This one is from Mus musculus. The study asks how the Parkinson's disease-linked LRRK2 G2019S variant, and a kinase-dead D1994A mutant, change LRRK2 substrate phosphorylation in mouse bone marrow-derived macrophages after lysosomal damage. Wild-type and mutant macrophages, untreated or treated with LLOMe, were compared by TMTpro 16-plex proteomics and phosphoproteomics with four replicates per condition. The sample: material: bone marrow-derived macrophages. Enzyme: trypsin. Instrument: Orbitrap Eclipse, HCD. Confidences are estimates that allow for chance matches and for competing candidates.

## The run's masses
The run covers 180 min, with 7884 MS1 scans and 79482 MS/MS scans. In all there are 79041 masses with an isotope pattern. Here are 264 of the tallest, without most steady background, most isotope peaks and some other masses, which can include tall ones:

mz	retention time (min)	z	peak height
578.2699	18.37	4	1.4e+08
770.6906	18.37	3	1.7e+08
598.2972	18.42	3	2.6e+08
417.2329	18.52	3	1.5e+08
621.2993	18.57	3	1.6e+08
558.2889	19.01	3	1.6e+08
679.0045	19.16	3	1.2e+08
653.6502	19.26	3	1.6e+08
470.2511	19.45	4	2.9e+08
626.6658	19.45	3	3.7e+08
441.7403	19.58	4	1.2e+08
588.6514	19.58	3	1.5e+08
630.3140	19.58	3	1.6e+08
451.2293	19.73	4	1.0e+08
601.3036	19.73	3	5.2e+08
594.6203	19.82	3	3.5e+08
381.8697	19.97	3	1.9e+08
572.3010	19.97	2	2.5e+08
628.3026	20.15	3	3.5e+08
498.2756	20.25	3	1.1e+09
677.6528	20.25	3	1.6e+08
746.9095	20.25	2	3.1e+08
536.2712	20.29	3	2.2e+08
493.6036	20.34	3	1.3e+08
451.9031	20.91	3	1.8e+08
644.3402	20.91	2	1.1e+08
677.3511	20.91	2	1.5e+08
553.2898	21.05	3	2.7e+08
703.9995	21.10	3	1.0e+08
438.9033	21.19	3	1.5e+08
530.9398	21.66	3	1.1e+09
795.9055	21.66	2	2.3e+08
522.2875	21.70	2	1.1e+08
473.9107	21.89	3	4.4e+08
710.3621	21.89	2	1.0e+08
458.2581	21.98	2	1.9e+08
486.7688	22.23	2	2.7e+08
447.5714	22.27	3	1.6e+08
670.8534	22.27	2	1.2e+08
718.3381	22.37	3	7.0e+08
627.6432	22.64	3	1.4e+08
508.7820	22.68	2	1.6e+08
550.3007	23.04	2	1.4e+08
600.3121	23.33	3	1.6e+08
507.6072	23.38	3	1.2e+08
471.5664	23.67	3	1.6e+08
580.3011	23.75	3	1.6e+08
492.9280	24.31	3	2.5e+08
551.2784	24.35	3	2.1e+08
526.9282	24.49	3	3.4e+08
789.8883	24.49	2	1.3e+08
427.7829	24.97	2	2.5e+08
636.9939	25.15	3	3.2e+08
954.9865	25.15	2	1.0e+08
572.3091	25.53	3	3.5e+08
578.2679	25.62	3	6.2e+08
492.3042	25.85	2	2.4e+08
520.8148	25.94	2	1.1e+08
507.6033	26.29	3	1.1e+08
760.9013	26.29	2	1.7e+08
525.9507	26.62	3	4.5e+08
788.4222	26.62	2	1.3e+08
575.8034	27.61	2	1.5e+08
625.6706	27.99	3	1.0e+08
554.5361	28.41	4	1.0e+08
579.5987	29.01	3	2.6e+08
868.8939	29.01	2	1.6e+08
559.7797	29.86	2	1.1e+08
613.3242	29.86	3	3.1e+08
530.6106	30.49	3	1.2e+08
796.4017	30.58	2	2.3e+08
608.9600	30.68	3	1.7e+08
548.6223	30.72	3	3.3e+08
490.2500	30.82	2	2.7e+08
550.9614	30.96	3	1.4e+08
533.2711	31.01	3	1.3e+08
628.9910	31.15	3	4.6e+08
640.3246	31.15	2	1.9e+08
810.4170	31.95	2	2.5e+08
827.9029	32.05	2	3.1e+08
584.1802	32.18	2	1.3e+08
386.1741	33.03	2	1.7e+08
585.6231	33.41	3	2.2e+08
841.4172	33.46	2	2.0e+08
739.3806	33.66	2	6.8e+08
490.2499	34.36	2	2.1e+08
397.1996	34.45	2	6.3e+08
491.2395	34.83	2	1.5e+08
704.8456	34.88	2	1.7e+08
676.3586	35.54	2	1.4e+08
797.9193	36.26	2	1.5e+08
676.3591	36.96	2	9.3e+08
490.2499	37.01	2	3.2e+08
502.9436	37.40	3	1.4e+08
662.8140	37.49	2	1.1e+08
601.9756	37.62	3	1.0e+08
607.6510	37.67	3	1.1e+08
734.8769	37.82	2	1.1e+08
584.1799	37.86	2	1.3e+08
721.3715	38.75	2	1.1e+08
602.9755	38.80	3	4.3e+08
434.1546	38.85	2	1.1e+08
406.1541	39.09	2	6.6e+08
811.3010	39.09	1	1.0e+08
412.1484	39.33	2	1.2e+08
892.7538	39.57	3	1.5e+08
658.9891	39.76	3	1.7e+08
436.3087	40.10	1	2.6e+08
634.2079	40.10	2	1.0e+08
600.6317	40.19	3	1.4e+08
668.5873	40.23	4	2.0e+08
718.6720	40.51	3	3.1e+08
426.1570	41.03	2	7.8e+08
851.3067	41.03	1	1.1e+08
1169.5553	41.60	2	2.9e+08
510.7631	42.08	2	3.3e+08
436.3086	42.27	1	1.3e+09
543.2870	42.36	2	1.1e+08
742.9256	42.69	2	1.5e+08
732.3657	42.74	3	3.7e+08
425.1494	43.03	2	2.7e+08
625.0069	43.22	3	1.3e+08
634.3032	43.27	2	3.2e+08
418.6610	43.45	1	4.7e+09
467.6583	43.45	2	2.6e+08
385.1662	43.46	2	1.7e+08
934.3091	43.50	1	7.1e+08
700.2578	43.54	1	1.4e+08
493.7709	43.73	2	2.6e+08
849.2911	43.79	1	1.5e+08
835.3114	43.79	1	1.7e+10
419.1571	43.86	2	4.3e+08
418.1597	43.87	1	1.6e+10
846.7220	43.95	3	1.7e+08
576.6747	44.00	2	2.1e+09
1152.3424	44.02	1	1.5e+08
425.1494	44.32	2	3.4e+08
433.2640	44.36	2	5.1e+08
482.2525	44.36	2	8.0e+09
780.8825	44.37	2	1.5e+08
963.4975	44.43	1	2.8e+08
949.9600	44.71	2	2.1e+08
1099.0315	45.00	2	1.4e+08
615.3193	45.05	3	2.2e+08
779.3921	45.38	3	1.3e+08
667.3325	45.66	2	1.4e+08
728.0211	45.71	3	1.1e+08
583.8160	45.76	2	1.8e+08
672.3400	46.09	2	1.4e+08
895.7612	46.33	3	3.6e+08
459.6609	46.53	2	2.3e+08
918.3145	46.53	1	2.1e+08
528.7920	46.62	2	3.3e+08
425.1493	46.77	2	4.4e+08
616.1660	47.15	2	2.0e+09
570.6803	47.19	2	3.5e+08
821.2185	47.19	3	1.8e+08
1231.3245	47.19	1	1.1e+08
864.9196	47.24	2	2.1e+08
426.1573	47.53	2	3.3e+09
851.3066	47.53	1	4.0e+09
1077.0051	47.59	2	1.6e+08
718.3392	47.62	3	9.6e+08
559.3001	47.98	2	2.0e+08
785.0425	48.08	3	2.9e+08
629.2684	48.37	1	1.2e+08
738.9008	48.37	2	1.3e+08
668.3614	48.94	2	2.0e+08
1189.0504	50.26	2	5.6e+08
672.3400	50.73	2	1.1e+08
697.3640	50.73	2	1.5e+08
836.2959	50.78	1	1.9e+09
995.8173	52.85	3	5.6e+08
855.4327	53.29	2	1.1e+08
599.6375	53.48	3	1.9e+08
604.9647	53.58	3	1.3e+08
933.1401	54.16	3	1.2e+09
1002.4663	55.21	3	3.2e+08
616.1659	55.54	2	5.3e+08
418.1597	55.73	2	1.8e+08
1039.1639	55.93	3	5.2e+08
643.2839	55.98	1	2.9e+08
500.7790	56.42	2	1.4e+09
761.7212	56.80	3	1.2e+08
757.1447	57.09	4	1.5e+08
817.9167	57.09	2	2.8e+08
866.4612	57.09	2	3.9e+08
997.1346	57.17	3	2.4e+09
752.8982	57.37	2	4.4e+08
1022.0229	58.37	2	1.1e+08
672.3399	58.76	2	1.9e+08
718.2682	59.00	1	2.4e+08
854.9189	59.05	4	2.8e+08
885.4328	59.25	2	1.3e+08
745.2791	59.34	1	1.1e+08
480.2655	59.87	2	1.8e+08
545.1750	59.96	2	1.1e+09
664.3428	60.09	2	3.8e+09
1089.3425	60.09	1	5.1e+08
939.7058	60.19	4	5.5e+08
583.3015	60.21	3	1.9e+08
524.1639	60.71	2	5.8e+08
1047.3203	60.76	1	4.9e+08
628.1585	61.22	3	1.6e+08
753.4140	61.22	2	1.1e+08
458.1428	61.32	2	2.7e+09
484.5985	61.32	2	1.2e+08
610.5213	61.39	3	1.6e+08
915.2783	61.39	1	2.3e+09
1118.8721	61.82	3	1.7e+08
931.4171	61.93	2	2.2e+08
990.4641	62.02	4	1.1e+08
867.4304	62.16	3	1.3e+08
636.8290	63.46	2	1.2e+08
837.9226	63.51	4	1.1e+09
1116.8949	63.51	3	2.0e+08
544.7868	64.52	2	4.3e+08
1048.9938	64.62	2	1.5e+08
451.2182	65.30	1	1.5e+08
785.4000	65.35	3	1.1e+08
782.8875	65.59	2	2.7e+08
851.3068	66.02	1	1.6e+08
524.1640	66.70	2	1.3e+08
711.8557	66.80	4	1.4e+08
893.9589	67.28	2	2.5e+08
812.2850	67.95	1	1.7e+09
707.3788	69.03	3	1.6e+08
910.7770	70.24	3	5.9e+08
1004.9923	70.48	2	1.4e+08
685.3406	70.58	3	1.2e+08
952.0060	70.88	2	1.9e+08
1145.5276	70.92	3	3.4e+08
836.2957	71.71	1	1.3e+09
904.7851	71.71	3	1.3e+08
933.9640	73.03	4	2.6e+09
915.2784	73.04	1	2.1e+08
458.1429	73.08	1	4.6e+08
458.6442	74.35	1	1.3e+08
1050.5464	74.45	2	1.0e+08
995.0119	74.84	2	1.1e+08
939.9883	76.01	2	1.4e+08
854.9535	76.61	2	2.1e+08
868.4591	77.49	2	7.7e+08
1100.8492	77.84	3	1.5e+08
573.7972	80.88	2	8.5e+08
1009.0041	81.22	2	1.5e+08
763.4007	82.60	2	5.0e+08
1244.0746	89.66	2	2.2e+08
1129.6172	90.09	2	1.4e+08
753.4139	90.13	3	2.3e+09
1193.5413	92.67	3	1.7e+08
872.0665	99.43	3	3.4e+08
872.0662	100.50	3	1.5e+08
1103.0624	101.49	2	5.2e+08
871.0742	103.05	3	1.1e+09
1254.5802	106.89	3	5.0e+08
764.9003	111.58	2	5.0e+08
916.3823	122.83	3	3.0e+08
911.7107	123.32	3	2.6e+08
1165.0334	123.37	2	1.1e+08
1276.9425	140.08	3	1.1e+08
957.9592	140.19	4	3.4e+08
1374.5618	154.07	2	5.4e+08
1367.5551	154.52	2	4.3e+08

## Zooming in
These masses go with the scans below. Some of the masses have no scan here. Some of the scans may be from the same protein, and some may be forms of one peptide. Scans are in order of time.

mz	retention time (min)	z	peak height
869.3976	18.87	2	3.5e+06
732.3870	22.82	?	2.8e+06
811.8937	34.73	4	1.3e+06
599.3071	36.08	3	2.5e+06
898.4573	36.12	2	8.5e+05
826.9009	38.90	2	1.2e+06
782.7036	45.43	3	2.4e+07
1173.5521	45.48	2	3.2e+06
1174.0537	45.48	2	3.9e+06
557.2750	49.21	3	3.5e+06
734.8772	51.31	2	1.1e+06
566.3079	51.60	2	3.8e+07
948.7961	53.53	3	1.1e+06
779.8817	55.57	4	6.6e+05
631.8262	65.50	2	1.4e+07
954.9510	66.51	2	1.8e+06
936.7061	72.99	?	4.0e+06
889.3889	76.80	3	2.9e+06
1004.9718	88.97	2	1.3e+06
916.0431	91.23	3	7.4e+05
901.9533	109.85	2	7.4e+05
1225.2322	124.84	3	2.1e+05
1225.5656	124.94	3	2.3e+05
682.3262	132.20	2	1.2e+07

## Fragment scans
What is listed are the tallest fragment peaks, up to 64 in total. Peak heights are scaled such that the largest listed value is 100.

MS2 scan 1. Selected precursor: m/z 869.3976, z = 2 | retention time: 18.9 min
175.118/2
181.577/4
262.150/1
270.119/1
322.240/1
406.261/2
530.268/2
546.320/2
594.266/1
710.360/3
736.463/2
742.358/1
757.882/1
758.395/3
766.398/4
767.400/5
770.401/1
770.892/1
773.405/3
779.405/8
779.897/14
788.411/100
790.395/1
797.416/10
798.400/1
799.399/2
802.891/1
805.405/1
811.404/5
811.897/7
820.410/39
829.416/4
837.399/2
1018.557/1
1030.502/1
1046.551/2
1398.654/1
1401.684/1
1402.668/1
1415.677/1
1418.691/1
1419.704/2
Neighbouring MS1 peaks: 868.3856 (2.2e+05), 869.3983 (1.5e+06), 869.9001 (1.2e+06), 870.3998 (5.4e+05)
What it could be:
* [+304.2071]-TAS[+79.9663]GGRTEQGM[+15.9949]SR: medium
* [+304.2071]-TASGGRT[+79.9663]EQGM[+15.9949]SR: very low
Too few site-determining ions to place the modification firmly.
Peaks accounted for (top candidate): y1 175.118, y2 262.150, y5 594.266, b1 406.261, y5-CH4SO 530.268, y10-CH4SO 1030.502, b3-H3PO4 546.320, b8-H3PO4 1046.551, prec-H3PO4++ 820.410, prec-CH4SO++ 837.399

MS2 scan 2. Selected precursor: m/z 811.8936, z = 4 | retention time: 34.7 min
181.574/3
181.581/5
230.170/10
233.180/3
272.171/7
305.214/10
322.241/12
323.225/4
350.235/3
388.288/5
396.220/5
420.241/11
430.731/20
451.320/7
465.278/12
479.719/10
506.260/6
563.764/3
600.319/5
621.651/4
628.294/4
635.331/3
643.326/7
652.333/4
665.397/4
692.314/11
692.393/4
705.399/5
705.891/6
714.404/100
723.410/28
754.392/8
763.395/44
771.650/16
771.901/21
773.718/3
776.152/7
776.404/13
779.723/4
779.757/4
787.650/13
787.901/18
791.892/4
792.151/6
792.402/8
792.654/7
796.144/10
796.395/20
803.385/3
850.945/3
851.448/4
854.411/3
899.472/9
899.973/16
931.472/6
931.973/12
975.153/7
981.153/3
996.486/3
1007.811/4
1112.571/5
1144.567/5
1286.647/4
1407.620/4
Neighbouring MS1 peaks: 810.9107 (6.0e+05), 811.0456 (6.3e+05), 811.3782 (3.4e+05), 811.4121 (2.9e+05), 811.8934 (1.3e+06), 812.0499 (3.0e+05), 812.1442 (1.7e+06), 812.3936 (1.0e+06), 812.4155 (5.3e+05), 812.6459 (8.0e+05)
What it could be:
* [+304.2071]-DSGARS[+79.9663]PAGAEPPSAAAPSGREM[+15.9949]ENK[+304.2071]: fairly high
Peaks accounted for: y1 451.320, y15++ 931.472, b1 420.241, b4 635.331, b5++ 396.220, b6++ 479.719, b8++ 563.764, b11++ 692.314, y15-CH4SO++ 899.472, b6-H3PO4++ 430.731, b11-H3PO4++ 643.326, whole tag 305.214, y15-CH4SO++ M+1 899.973, y15++ M+1 931.973

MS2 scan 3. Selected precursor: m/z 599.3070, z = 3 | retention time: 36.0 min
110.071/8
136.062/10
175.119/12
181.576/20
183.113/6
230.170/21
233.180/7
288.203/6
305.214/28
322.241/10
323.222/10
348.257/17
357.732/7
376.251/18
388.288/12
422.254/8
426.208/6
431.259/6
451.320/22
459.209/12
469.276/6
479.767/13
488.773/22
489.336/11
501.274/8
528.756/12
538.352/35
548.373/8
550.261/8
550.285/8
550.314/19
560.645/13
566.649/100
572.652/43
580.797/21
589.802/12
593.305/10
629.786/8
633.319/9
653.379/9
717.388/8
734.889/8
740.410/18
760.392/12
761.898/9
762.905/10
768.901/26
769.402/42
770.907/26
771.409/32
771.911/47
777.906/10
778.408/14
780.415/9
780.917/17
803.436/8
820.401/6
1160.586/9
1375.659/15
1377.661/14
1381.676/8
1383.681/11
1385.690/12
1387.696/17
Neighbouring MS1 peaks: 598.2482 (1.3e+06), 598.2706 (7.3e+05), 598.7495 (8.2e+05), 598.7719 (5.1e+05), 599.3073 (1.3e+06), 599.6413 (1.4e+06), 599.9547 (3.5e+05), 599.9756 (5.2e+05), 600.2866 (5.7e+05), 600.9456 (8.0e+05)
What it could be:
* [+304.2071]-ALRS[+79.9663]EDSDSK[+304.2071]: high
Peaks accounted for: y1 451.320, y2 538.352, y3 653.379, y4 740.410, b1 376.251, b2 489.336, b3++ 323.222, b6++ 528.756, b8++ 629.786, b4-H3PO4++ 357.732, b5-H3PO4++ 422.254, b6-H3PO4++ 479.767, b8-H3PO4 1160.586, b8-H3PO4++ 580.797, a1 348.257, prec-H3PO4+++ 566.649, prec-H2O+++ 593.305, whole tag 305.214

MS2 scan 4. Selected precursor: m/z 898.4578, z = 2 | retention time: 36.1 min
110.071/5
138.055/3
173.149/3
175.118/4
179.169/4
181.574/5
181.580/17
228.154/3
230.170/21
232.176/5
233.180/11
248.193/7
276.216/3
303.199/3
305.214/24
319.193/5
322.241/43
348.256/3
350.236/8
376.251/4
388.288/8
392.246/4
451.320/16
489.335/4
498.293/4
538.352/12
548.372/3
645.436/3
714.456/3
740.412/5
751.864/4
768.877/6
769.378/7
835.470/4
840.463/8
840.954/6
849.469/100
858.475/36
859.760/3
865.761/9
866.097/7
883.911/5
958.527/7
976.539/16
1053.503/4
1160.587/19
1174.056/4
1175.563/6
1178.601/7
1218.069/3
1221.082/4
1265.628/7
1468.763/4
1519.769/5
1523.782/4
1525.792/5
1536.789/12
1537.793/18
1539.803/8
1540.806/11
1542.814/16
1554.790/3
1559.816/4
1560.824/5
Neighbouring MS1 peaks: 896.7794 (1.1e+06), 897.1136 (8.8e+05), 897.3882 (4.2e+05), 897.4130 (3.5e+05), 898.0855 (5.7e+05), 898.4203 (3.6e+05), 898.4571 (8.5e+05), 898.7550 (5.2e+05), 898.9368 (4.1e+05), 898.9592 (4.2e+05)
Same neutral mass as scan 3, at another charge and at about the same time. Shared peaks include that scan's b1, b2, y1, y2 and y4.
What it could be:
* [+304.2071]-ALRS[+79.9663]EDSDSK[+304.2071]: low
* [+304.2071]-ALRSEDS[+79.9663]DSK[+304.2071]: low
Too few site-determining ions to place the modification firmly.
Peaks accounted for (top candidate): y1 451.320, y2 538.352, y4 740.412, b1 376.251, b2 489.335, b3 645.436, y7-H3PO4 1053.503, b4-H3PO4 714.456, b6-H3PO4 958.527, b8-H3PO4 1160.587, a1 348.256, prec-H3PO4++ 849.469, whole tag 305.214

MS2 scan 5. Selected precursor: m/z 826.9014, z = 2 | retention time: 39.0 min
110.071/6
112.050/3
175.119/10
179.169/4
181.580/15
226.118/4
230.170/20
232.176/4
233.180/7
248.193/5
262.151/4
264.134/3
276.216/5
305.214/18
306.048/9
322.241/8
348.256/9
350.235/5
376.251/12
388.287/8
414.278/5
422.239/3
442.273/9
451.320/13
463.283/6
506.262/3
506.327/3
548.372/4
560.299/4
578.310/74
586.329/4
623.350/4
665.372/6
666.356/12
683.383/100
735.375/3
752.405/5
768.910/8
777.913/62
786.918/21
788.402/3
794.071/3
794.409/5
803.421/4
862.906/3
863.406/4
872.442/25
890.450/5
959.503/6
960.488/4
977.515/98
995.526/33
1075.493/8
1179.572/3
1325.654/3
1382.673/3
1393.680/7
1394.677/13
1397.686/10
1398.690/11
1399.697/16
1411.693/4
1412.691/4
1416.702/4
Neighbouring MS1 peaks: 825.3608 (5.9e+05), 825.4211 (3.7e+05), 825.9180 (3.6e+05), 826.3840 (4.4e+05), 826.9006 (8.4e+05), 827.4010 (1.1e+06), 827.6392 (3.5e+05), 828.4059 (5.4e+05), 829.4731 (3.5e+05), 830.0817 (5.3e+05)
What it could be:
* [+304.2071]-ASDPQS[+79.9663]PPQVSR: high
Peaks accounted for: y1 175.119, y2 262.151, y5 586.329, y6 683.383, y9 1075.493, b1 376.251, b2 463.283, b3 578.310, b5 803.421, y6-H2O 665.372, y6-NH3 666.356, y7-H3PO4 752.405, y9-H3PO4 977.515, y11-H3PO4 1179.572, b3-H2O 560.299, b6-H3PO4 872.442, a1 348.256, prec-H3PO4++ 777.913, internal PQ 226.118, internal PPQV 422.239, whole tag 305.214

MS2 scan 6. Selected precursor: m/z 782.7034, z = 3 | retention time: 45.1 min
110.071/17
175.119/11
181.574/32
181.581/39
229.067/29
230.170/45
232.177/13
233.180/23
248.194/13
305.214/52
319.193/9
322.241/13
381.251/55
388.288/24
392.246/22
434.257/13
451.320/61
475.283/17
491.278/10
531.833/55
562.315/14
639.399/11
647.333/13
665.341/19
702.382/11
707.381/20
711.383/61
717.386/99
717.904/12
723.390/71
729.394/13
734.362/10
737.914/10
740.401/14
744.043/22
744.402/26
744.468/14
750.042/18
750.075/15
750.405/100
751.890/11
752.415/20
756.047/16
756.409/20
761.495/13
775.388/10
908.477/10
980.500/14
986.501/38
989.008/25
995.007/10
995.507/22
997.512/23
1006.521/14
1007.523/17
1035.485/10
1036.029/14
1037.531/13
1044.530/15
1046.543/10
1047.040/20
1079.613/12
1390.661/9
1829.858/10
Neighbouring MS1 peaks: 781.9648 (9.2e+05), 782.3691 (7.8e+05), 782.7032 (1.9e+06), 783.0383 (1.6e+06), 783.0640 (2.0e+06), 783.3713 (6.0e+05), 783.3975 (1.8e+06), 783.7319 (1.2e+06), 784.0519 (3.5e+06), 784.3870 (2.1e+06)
What it could be:
* [+304.2071]-ST[+79.9663]GDS[+79.9663]QNLGSSSPGRK[+304.2071]: low
* [+304.2071]-STGDS[+79.9663]QNLGSSS[+79.9663]PGRK[+304.2071]: very low
* [+304.2071]-STGDSQNLGSS[+79.9663]S[+79.9663]PGRK[+304.2071]: very low
* [+304.2071]-ST[+79.9663]GDSQNLGSSS[+79.9663]PGRK[+304.2071]: very low
Too few site-determining ions to place the modification firmly.
Peaks accounted for (top candidate): y1 451.320, y4 761.495, y4++ 381.251, y8 1079.613, y11++ 717.904, b1 392.246, y4-NH3 744.468, y12-H3PO4++ 752.415, b2-H3PO4 475.283, b4-H3PO4 647.333, prec-H3PO4+++ 750.042, whole tag 305.214

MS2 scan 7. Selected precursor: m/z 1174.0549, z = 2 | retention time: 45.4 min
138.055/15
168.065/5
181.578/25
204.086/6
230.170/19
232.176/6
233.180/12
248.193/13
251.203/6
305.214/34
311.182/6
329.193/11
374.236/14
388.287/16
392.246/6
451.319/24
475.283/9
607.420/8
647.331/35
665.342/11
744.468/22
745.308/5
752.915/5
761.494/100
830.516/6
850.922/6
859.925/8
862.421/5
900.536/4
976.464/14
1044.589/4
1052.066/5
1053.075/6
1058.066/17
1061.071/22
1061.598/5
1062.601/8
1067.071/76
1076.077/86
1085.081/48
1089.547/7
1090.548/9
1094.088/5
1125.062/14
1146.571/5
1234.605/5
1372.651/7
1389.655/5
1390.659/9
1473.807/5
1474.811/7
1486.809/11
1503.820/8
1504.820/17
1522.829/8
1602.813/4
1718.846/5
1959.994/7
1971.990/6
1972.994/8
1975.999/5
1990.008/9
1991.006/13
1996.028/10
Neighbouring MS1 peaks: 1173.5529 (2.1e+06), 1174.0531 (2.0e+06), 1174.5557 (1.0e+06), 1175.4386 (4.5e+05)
What it could be:
* [+304.2071]-ST[+79.9663]GDSQNLGSSS[+79.9663]PGRK[+304.2071] as its M+1 isotope: low
* [+304.2071]-S[+79.9663]TGDSQNLGSSS[+79.9663]PGRK[+304.2071] as its M+1 isotope: low
Too few site-determining ions to place the modification firmly.
Peaks accounted for (top candidate): y1 451.319, y2 607.420, y4 761.494, b1 392.246, b4 745.308, y4-NH3 744.468, y5-H3PO4 830.516, y8-H3PO4 1061.598, y12-H3PO4 1503.820, b2-H3PO4 475.283, b4-H3PO4 647.331, b6-H3PO4 862.421, b7-H3PO4 976.464, b8-H3PO4 1089.547, b9-H3PO4 1146.571, internal PGR 311.182, whole tag 305.214, y8-H3PO4 M+1 1062.601, b8-H3PO4 M+1 1090.548, y12-H3PO4 M+1 1504.820

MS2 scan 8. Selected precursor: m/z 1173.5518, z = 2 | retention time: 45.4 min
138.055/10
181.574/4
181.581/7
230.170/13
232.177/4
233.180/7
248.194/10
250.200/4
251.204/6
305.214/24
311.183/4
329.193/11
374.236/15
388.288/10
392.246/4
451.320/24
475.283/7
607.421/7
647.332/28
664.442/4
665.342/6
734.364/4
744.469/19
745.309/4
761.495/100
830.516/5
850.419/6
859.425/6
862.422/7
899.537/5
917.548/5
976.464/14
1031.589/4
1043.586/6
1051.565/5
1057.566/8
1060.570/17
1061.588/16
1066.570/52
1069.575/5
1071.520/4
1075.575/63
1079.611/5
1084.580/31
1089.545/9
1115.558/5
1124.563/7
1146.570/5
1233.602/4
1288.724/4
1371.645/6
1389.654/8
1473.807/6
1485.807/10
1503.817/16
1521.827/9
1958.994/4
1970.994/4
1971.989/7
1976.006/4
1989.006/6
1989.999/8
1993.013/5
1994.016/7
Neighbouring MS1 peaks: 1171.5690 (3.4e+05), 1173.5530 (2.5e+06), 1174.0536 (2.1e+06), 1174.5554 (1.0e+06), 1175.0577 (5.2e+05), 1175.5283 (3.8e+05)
What it could be:
* [+304.2071]-ST[+79.9663]GDSQNLGSSS[+79.9663]PGRK[+304.2071]: low
* [+304.2071]-S[+79.9663]TGDSQNLGSSS[+79.9663]PGRK[+304.2071]: low
Too few site-determining ions to place the modification firmly.
Peaks accounted for (top candidate): y1 451.320, y2 607.421, y3 664.442, y4 761.495, b1 392.246, b4 745.309, y4-NH3 744.469, y5-H3PO4 830.516, y6-H3PO4 917.548, y10-H3PO4 1288.724, y12-H3PO4 1503.817, b2-H3PO4 475.283, b4-H3PO4 647.332, b5-H3PO4 734.364, b6-H3PO4 862.422, b7-H3PO4 976.464, b8-H3PO4 1089.545, b9-H3PO4 1146.570, b10-H3PO4 1233.602, prec-H3PO4++ 1124.563, internal PGR 311.183, whole tag 305.214

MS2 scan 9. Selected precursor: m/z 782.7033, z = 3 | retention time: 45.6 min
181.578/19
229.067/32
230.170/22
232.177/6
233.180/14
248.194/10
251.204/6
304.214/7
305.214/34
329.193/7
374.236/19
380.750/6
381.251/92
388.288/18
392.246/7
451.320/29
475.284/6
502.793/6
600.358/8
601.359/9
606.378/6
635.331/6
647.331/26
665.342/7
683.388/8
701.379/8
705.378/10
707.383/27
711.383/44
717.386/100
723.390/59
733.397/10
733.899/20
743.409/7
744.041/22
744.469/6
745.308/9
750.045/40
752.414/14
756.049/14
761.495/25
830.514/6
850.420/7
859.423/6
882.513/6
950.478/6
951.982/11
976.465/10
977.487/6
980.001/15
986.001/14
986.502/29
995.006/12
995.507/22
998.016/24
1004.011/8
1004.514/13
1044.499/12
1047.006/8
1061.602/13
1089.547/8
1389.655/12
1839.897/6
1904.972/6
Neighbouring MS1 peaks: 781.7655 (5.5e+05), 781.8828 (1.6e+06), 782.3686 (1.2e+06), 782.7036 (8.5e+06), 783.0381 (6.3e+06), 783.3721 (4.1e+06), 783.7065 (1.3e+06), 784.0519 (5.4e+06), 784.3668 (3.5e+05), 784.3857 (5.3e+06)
What it could be:
* [+304.2071]-ST[+79.9663]GDSQNLGSSS[+79.9663]PGRK[+304.2071]: medium
* [+304.2071]-S[+79.9663]TGDSQNLGSSS[+79.9663]PGRK[+304.2071]: very low
Too few site-determining ions to place the modification firmly.
Peaks accounted for (top candidate): y1 451.320, y2++ 304.214, y4 761.495, y4++ 381.251, b1 392.246, b4 745.308, y4-NH3 744.469, y5-H3PO4 830.514, y7-H3PO4++ 502.793, y8-H3PO4 1061.602, y12-H3PO4++ 752.414, b2-H3PO4 475.284, b4-H3PO4 647.331, b7-H3PO4 976.465, b8-H3PO4 1089.547, prec-H3PO4+++ 750.045, whole tag 305.214

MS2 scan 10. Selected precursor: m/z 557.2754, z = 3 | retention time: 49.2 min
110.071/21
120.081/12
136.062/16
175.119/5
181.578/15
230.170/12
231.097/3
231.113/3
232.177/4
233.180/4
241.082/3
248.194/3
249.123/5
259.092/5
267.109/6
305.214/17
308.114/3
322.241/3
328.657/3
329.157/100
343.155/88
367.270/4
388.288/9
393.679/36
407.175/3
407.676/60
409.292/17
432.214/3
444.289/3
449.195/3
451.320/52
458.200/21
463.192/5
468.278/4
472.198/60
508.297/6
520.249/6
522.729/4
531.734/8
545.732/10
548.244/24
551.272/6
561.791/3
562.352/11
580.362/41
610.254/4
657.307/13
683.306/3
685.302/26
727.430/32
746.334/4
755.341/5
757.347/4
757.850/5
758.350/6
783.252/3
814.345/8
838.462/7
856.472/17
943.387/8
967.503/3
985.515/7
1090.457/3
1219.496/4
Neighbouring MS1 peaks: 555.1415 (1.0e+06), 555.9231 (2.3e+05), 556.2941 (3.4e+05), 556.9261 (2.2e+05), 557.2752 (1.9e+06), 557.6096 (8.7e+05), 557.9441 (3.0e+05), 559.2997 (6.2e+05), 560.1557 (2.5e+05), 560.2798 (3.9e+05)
What it could be:
* [+304.2071]-Y[+79.9663]HEEFEK[+304.2071]: high
Peaks accounted for: y1 451.320, y2 580.362, y3 727.430, y4 856.472, y5 985.515, y6++ 561.791, b1 548.244, b2 685.302, b2++ 343.155, b3 814.345, b3++ 407.676, b4 943.387, b4++ 472.198, b5 1090.457, b5++ 545.732, b6 1219.496, b6++ 610.254, y2-H2O 562.352, y4-H2O 838.462, y5-H2O 967.503, b4-H2O++ 463.192, a1 520.249, a2 657.307, prec-H2O+++ 551.272, internal EE-CO 231.097, internal EE-H2O 241.082, internal EE 259.092, internal HE 267.109, imm. H 110.071, imm. F 120.081, whole tag 305.214

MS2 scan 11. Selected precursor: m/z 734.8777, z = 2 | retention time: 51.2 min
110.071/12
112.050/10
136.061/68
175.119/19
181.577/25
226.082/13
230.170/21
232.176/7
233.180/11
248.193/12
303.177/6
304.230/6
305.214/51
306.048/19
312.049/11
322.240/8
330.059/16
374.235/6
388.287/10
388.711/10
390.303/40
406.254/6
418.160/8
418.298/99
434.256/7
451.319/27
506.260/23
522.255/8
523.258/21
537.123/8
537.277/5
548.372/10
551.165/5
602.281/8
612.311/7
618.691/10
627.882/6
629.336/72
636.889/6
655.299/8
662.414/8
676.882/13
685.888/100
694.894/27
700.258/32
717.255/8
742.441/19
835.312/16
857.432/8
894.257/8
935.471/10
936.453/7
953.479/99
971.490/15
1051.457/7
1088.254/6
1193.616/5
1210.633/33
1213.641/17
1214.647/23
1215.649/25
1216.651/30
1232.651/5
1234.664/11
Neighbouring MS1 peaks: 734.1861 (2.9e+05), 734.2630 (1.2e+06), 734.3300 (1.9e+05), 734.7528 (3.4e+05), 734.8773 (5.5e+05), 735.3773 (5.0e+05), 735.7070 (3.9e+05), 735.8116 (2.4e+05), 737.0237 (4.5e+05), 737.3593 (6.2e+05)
What it could be:
* [+304.2071]-IPSAS[+79.9663]PQTQR: fairly high
* [+304.2071]-IPS[+79.9663]ASPQTQR: very low
Too few site-determining ions to place the modification firmly.
Peaks accounted for (top candidate): y1 175.119, y2 303.177, y5 629.336, y9 1051.457, b1 418.298, y5-NH3 612.311, y9-H3PO4 953.479, b5-H3PO4 742.441, a1 390.303, prec-H3PO4++ 685.888, whole tag 305.214

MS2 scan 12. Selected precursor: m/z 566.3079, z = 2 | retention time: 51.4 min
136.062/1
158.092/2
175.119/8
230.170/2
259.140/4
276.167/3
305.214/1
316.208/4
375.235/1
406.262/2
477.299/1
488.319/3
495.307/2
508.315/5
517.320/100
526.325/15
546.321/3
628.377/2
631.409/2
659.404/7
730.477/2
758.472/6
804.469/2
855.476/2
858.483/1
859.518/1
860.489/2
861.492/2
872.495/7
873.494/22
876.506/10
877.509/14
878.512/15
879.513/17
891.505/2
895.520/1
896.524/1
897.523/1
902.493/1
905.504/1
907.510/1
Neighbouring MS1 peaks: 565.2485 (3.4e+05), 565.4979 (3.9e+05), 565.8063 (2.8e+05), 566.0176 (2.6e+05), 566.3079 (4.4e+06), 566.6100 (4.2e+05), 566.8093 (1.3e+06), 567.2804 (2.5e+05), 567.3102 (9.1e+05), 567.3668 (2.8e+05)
What it could be:
* [+304.2071]-TAS[+79.9663]LVTR: high
Peaks accounted for: y1 175.119, y2 276.167, y3 375.235, y4 488.319, b1 406.262, b2 477.299, y1-NH3 158.092, y2-NH3 259.140, y6-H3PO4 628.377, b3-H3PO4 546.321, b4-H3PO4 659.404, b5-H3PO4 758.472, b6-H3PO4 859.518, prec-H3PO4++ 517.320, whole tag 305.214

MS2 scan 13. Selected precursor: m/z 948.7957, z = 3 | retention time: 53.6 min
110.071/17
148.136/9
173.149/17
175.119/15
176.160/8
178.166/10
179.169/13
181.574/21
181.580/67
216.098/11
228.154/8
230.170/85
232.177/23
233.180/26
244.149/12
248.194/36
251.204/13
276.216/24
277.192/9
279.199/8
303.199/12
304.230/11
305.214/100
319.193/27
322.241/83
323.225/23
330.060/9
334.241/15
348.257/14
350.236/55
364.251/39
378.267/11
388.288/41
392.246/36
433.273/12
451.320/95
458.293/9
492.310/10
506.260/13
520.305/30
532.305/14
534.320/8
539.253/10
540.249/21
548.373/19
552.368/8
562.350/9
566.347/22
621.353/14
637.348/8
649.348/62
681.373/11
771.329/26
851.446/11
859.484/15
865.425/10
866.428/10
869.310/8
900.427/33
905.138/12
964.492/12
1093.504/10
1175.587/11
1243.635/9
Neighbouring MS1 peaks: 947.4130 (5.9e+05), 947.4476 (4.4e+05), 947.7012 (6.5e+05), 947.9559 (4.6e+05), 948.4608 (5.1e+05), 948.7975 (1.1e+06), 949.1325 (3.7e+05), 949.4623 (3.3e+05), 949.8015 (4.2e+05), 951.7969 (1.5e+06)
What it could be: not identified

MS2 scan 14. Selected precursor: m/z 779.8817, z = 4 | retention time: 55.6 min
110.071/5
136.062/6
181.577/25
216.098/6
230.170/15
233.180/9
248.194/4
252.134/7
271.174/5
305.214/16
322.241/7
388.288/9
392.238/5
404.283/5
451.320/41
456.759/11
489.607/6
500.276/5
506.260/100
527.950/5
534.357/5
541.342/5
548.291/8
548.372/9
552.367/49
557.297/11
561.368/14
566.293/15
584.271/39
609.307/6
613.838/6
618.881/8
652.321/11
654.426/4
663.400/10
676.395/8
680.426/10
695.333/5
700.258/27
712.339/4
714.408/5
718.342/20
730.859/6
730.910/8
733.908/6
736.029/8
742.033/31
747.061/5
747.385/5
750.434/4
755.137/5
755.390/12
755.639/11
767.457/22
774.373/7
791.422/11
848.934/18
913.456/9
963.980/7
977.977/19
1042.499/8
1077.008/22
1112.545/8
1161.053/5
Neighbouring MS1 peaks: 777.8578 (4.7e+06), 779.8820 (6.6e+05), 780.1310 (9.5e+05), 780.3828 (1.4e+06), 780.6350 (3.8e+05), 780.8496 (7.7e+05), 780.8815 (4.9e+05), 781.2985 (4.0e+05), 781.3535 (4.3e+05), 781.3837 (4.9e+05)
What it could be:
* [+304.2071]-RK[+304.2071]LDDDDDDEEES[+79.9663]VSQTK[+304.2071]: high
Peaks accounted for: y1 451.320, y2 552.367, y3 680.426, y4 767.457, b4++ 561.368, b5++ 618.881, b6++ 676.395, b7++ 733.908, b7+++ 489.607, b8++ 791.422, b8+++ 527.950, b9++ 848.934, b9+++ 566.293, b10++ 913.456, b10+++ 609.307, b11++ 977.977, b11+++ 652.321, b12++ 1042.499, b12+++ 695.333, y2-H2O 534.357, y3-NH3 663.400, y4-NH3 750.434, b13-H3PO4++ 1077.008, prec-H3PO4++++ 755.390, internal SQ 216.098, whole tag 305.214, prec-H3PO4++++ M+1 755.639

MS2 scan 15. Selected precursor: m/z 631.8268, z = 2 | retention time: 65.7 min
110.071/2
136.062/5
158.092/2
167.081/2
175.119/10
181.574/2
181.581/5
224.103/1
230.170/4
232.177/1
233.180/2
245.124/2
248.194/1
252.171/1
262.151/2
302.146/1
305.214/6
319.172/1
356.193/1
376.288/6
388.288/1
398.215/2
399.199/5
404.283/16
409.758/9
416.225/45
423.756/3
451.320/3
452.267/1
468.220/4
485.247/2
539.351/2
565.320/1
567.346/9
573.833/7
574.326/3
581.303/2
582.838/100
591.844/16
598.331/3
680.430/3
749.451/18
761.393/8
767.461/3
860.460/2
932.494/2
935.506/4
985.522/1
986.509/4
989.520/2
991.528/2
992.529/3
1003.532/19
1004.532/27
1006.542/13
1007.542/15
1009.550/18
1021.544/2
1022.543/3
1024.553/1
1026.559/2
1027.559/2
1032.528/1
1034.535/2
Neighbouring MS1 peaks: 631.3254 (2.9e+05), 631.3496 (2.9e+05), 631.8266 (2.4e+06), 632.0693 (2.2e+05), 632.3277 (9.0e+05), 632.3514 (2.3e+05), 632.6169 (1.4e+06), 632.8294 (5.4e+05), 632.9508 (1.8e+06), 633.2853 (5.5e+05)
What it could be:
* [+304.2071]-VYLS[+79.9663]PGSR: high
Peaks accounted for: y1 175.119, y2 262.151, y3 319.172, y4 416.225, b1 404.283, b2 567.346, b3 680.430, y1-NH3 158.092, y2-NH3 245.124, y3-NH3 302.146, y4-H2O 398.215, y4-NH3 399.199, y5-H3PO4 485.247, y6-H3PO4 598.331, y7-H3PO4 761.393, b4-H3PO4 749.451, a1 376.288, a2 539.351, prec-H3PO4++ 582.838, whole tag 305.214

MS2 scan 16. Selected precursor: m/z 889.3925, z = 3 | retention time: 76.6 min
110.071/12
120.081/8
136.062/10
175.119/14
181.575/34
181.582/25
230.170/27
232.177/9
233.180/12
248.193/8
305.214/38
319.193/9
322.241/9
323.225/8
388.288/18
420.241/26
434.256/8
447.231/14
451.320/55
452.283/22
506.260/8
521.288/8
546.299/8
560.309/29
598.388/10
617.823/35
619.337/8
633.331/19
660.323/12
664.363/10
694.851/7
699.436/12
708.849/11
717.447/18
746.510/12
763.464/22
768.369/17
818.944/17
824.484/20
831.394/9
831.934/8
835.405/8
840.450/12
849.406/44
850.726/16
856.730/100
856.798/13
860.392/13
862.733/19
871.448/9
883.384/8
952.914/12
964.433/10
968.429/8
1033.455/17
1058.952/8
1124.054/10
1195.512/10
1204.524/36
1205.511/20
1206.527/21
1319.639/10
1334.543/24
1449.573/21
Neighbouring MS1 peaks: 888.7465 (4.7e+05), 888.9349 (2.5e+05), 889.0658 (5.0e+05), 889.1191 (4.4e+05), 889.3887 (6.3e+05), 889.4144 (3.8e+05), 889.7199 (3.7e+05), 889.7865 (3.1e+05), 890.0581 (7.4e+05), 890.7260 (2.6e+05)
What it could be:
* [+304.2071]-FPDRLADDEGDS[+79.9663]DSESVGQSR: high
Peaks accounted for: y1 175.119, y4 447.231, y5 546.299, y6 633.331, y8 849.406, y9 964.433, b1 452.283, b3 664.363, b7++ 560.309, b8++ 617.823, b11++ 768.369, y8-H2O 831.394, y10-H3PO4 1033.455, y12-H3PO4 1205.511, y13-H3PO4 1334.543, y14-H3PO4 1449.573, y20-H3PO4++ 1058.952, b13-H3PO4++ 860.392, b15-H3PO4++ 968.429, prec-H3PO4+++ 856.730, prec-H2O+++ 883.384, imm. F 120.081, whole tag 305.214

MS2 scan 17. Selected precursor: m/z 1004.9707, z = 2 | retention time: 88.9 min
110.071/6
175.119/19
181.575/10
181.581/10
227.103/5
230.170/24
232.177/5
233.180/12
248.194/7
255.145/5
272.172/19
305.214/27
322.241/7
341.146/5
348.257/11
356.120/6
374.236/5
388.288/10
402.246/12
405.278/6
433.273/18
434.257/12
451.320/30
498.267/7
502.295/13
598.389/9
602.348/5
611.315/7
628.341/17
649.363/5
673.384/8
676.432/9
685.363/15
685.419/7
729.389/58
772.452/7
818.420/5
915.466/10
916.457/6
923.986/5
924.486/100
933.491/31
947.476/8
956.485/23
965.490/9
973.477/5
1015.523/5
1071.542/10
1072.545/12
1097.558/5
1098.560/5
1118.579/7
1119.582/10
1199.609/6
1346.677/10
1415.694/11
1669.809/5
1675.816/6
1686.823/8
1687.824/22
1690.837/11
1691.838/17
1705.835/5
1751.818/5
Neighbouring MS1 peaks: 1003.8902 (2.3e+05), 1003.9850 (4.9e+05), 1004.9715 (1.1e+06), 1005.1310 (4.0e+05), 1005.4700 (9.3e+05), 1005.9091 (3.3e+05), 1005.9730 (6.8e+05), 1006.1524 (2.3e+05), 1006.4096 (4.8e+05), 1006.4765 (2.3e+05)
What it could be:
* [+304.2071]-QS[+79.9663]FTM[+15.9949]VADTPENLR: fairly high
Peaks accounted for: y1 175.119, y3 402.246, y5 628.341, y6 729.389, b1 433.273, y5-NH3 611.315, y10-CH4SO 1097.558, b2-H3PO4 502.295, b3-H3PO4 649.363, a1 405.278, internal PEN 341.146, whole tag 305.214, y10-CH4SO M+1 1098.560

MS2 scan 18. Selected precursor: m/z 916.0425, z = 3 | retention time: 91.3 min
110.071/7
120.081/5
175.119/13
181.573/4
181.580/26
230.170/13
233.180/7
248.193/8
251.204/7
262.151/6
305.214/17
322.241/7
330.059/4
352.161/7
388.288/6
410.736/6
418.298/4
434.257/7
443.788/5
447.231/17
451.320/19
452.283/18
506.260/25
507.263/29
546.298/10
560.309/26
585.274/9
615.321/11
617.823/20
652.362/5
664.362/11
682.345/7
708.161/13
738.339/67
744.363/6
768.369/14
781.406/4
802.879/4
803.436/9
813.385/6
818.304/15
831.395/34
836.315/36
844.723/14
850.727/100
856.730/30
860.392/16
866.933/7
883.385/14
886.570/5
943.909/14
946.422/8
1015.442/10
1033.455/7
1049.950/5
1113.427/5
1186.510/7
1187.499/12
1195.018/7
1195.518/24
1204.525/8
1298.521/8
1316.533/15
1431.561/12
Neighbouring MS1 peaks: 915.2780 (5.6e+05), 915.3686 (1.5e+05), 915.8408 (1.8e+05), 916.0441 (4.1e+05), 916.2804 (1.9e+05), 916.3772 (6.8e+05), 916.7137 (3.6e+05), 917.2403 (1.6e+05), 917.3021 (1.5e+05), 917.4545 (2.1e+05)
Compared with scan 16, the neutral mass is about 79.95 Da heavier. Shared peaks include scan 16's b1, b3, b7++, b8++, b11++, y1, y4 and y5.
What it could be:
* [+304.2071]-FPDRLADDEGDS[+79.9663]DSES[+79.9663]VGQSR: fairly high
Peaks accounted for: y1 175.119, y2 262.151, y4 447.231, y5 546.298, b1 452.283, b3 664.362, b4++ 410.736, b7++ 560.309, b8++ 617.823, b9++ 682.345, b11++ 768.369, y6-H3PO4 615.321, y7-H3PO4 744.363, y8-H3PO4 831.395, y9-H3PO4 946.422, y10-H3PO4 1113.427, b4-NH3 803.436, b12-H3PO4++ 802.879, b13-H3PO4++ 860.392, prec-H3PO4+++ 883.385, imm. F 120.081, whole tag 305.214

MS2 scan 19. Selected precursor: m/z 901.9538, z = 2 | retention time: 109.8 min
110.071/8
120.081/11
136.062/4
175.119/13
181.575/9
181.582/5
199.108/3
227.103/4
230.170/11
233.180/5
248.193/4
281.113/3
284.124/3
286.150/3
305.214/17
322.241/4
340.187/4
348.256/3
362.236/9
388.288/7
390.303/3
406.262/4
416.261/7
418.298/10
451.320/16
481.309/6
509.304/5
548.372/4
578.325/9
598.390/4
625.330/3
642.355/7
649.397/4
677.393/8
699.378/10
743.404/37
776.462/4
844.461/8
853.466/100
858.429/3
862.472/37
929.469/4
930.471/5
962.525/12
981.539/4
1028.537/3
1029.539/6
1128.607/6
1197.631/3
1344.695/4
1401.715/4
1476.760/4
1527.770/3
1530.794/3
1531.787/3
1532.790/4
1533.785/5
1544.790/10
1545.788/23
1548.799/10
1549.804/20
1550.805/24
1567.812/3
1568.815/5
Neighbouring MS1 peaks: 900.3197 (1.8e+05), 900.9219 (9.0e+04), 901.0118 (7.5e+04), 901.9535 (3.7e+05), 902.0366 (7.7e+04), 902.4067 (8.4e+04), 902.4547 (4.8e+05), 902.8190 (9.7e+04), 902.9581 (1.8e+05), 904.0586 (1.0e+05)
What it could be:
* [+304.2071]-GFS[+79.9663]VVADTPELQR: high
Peaks accounted for: y1 175.119, y3 416.261, y5 642.355, y6 743.404, y7 858.429, y8 929.469, y9 1028.537, b1 362.236, b2 509.304, y2-NH3 286.150, y5-NH3 625.330, b3-H3PO4 578.325, b4-H3PO4 677.393, b5-H3PO4 776.462, b7-H3PO4 962.525, a2 481.309, internal PEL 340.187, imm. F 120.081, whole tag 305.214

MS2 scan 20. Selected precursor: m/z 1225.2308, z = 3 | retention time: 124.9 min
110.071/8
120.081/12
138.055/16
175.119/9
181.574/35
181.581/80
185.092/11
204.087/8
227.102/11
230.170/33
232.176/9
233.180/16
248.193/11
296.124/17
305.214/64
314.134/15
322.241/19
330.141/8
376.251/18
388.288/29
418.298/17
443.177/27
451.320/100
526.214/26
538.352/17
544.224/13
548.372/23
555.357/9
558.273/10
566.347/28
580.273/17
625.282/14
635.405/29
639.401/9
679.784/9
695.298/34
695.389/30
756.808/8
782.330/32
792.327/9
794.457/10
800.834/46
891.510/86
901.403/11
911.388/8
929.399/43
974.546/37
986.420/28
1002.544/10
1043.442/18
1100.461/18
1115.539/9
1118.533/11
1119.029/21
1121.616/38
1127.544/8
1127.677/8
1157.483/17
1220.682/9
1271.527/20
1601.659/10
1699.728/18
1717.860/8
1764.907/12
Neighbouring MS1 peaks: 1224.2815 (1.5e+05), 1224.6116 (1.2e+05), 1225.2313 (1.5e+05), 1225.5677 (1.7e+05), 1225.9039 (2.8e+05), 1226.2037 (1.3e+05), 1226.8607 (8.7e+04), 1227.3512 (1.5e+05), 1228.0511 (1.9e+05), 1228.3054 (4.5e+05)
What it could be:
* [+304.2071]-C[+57.0215]DDSFGGGGNSGNAVIPSEETVFT[+79.9663]PVEDK[+304.2071]: high
Peaks accounted for: y1 451.320, y2 566.347, y3 695.389, y4 794.457, y5 891.510, b2 580.273, b3 695.298, b4 782.330, b5 929.399, b6 986.420, b7 1043.442, b8 1100.461, b9 1157.483, b10 1271.527, b15 1699.728, y6-H3PO4 974.546, y7-H3PO4 1121.616, y8-H3PO4 1220.682, b5-H2O 911.388, a5 901.403, internal PS 185.092, internal PSE-H2O 296.124, internal PSE 314.134, internal SGNA 330.141, internal PSEE 443.177, internal PSEET 544.224, imm. F 120.081, whole tag 305.214

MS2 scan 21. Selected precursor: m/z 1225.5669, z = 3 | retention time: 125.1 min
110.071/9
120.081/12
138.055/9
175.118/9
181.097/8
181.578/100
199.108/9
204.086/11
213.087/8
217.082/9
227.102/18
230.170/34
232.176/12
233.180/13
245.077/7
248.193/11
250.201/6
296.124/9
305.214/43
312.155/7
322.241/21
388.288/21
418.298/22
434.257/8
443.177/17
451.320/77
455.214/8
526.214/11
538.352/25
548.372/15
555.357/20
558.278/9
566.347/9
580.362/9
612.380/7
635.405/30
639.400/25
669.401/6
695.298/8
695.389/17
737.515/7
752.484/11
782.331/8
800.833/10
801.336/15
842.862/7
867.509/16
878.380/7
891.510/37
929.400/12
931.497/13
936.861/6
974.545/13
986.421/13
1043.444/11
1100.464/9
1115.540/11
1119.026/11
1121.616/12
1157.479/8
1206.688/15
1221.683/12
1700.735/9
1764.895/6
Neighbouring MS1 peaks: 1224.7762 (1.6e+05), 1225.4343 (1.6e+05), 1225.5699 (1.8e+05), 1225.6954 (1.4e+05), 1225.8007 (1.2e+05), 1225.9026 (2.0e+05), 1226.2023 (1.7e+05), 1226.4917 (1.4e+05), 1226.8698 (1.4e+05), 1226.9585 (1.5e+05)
What it could be:
* [+304.2071]-C[+57.0215]DDSFGGGGNSGNAVIPSEETVFT[+79.9663]PVEDK[+304.2071] as its M+1 isotope: fairly high
Peaks accounted for: y1 451.320, y2 566.347, y3 695.389, y5 891.510, b3 695.298, b4 782.331, b5 929.400, b6 986.421, b7 1043.444, b8 1100.464, b9 1157.479, y6-H3PO4 974.545, y7-H3PO4 1121.616, internal PSEE 443.177, imm. F 120.081, whole tag 305.214

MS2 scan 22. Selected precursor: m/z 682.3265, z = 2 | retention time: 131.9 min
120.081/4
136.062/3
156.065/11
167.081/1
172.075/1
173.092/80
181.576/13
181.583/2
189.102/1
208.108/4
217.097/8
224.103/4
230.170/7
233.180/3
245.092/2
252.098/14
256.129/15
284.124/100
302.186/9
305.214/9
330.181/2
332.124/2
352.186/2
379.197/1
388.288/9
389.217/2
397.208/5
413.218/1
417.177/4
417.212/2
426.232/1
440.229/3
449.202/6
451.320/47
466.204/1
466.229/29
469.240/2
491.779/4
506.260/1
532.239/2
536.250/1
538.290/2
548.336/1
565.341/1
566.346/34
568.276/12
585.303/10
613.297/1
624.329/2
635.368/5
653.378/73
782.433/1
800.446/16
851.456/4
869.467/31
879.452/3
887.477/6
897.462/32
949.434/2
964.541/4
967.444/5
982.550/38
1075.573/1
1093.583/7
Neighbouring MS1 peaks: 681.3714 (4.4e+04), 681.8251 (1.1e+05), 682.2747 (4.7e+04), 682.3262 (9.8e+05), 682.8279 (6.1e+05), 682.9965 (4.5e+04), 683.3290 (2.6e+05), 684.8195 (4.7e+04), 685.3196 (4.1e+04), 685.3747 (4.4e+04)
What it could be: not identified

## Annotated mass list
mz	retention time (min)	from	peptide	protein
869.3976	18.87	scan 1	[+304.2071]-TAS[+79.9663]GGRTEQGM[+15.9949]SR (site uncertain)	Taok1
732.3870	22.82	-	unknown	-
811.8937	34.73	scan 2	[+304.2071]-DSGARS[+79.9663]PAGAEPPSAAAPSGREM[+15.9949]ENK[+304.2071]	Map3k1
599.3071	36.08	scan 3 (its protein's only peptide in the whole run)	[+304.2071]-ALRS[+79.9663]EDSDSK[+304.2071]	Riox1 (rests on one peptide)
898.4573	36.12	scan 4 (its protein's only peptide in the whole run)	[+304.2071]-ALRS[+79.9663]EDSDSK[+304.2071] (site uncertain)	Riox1 (rests on one peptide)
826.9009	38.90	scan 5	[+304.2071]-ASDPQS[+79.9663]PPQVSR	Taok1
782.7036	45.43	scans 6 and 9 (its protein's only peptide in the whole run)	[+304.2071]-ST[+79.9663]GDSQNLGSSS[+79.9663]PGRK[+304.2071] (site uncertain)	Gas7 (rests on one peptide)
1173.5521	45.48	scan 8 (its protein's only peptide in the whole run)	[+304.2071]-ST[+79.9663]GDSQNLGSSS[+79.9663]PGRK[+304.2071] (site uncertain)	Gas7 (rests on one peptide)
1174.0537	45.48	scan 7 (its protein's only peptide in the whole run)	[+304.2071]-ST[+79.9663]GDSQNLGSSS[+79.9663]PGRK[+304.2071] as its M+1 isotope (only a guess)	Gas7, if the peptide is right (rests on one peptide)
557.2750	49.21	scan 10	[+304.2071]-Y[+79.9663]HEEFEK[+304.2071]	Lasp1
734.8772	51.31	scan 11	[+304.2071]-IPSAS[+79.9663]PQTQR (site uncertain)	Map3k1
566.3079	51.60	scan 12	[+304.2071]-TAS[+79.9663]LVTR	Taok1
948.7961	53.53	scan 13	unknown	-
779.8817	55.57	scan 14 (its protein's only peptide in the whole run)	[+304.2071]-RK[+304.2071]LDDDDDDEEES[+79.9663]VSQTK[+304.2071]	Rbm34 (rests on one peptide)
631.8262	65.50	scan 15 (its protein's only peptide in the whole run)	[+304.2071]-VYLS[+79.9663]PGSR	Cdkn1a (rests on one peptide)
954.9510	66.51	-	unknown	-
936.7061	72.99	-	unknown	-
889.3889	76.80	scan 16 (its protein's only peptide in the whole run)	[+304.2071]-FPDRLADDEGDS[+79.9663]DSESVGQSR	Baz1b (rests on one peptide)
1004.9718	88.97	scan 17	[+304.2071]-QS[+79.9663]FTM[+15.9949]VADTPENLR	Lasp1
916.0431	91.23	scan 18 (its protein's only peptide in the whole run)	[+304.2071]-FPDRLADDEGDS[+79.9663]DSES[+79.9663]VGQSR	Baz1b (rests on one peptide)
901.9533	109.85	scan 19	[+304.2071]-GFS[+79.9663]VVADTPELQR	Lasp1
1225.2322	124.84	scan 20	[+304.2071]-C[+57.0215]DDSFGGGGNSGNAVIPSEETVFT[+79.9663]PVEDK[+304.2071]	Map3k1
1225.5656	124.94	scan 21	[+304.2071]-C[+57.0215]DDSFGGGGNSGNAVIPSEETVFT[+79.9663]PVEDK[+304.2071] as its M+1 isotope	Map3k1
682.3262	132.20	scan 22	unknown	-

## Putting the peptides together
- Scans 1, 5 and 12: 3 peptides of Serine/threonine-protein kinase TAO1 (Taok1, Q5F2E8). These scans cover residues 416-427, 443-449 and 972-984 of its 1001 residues.
- Scans 2, 11, 20 and 21: 3 peptides of Mitogen-activated protein kinase kinase kinase 1 (Map3k1, F8VQ72). These scans cover residues 137-162, 995-1004 and 1072-1100 of its 1493 residues.
- Scans 10, 17 and 19: 3 peptides of LIM and SH3 domain protein 1 (Lasp1, Q61792). These scans cover residues 60-73, 97-109 and 122-128 of its 263 residues.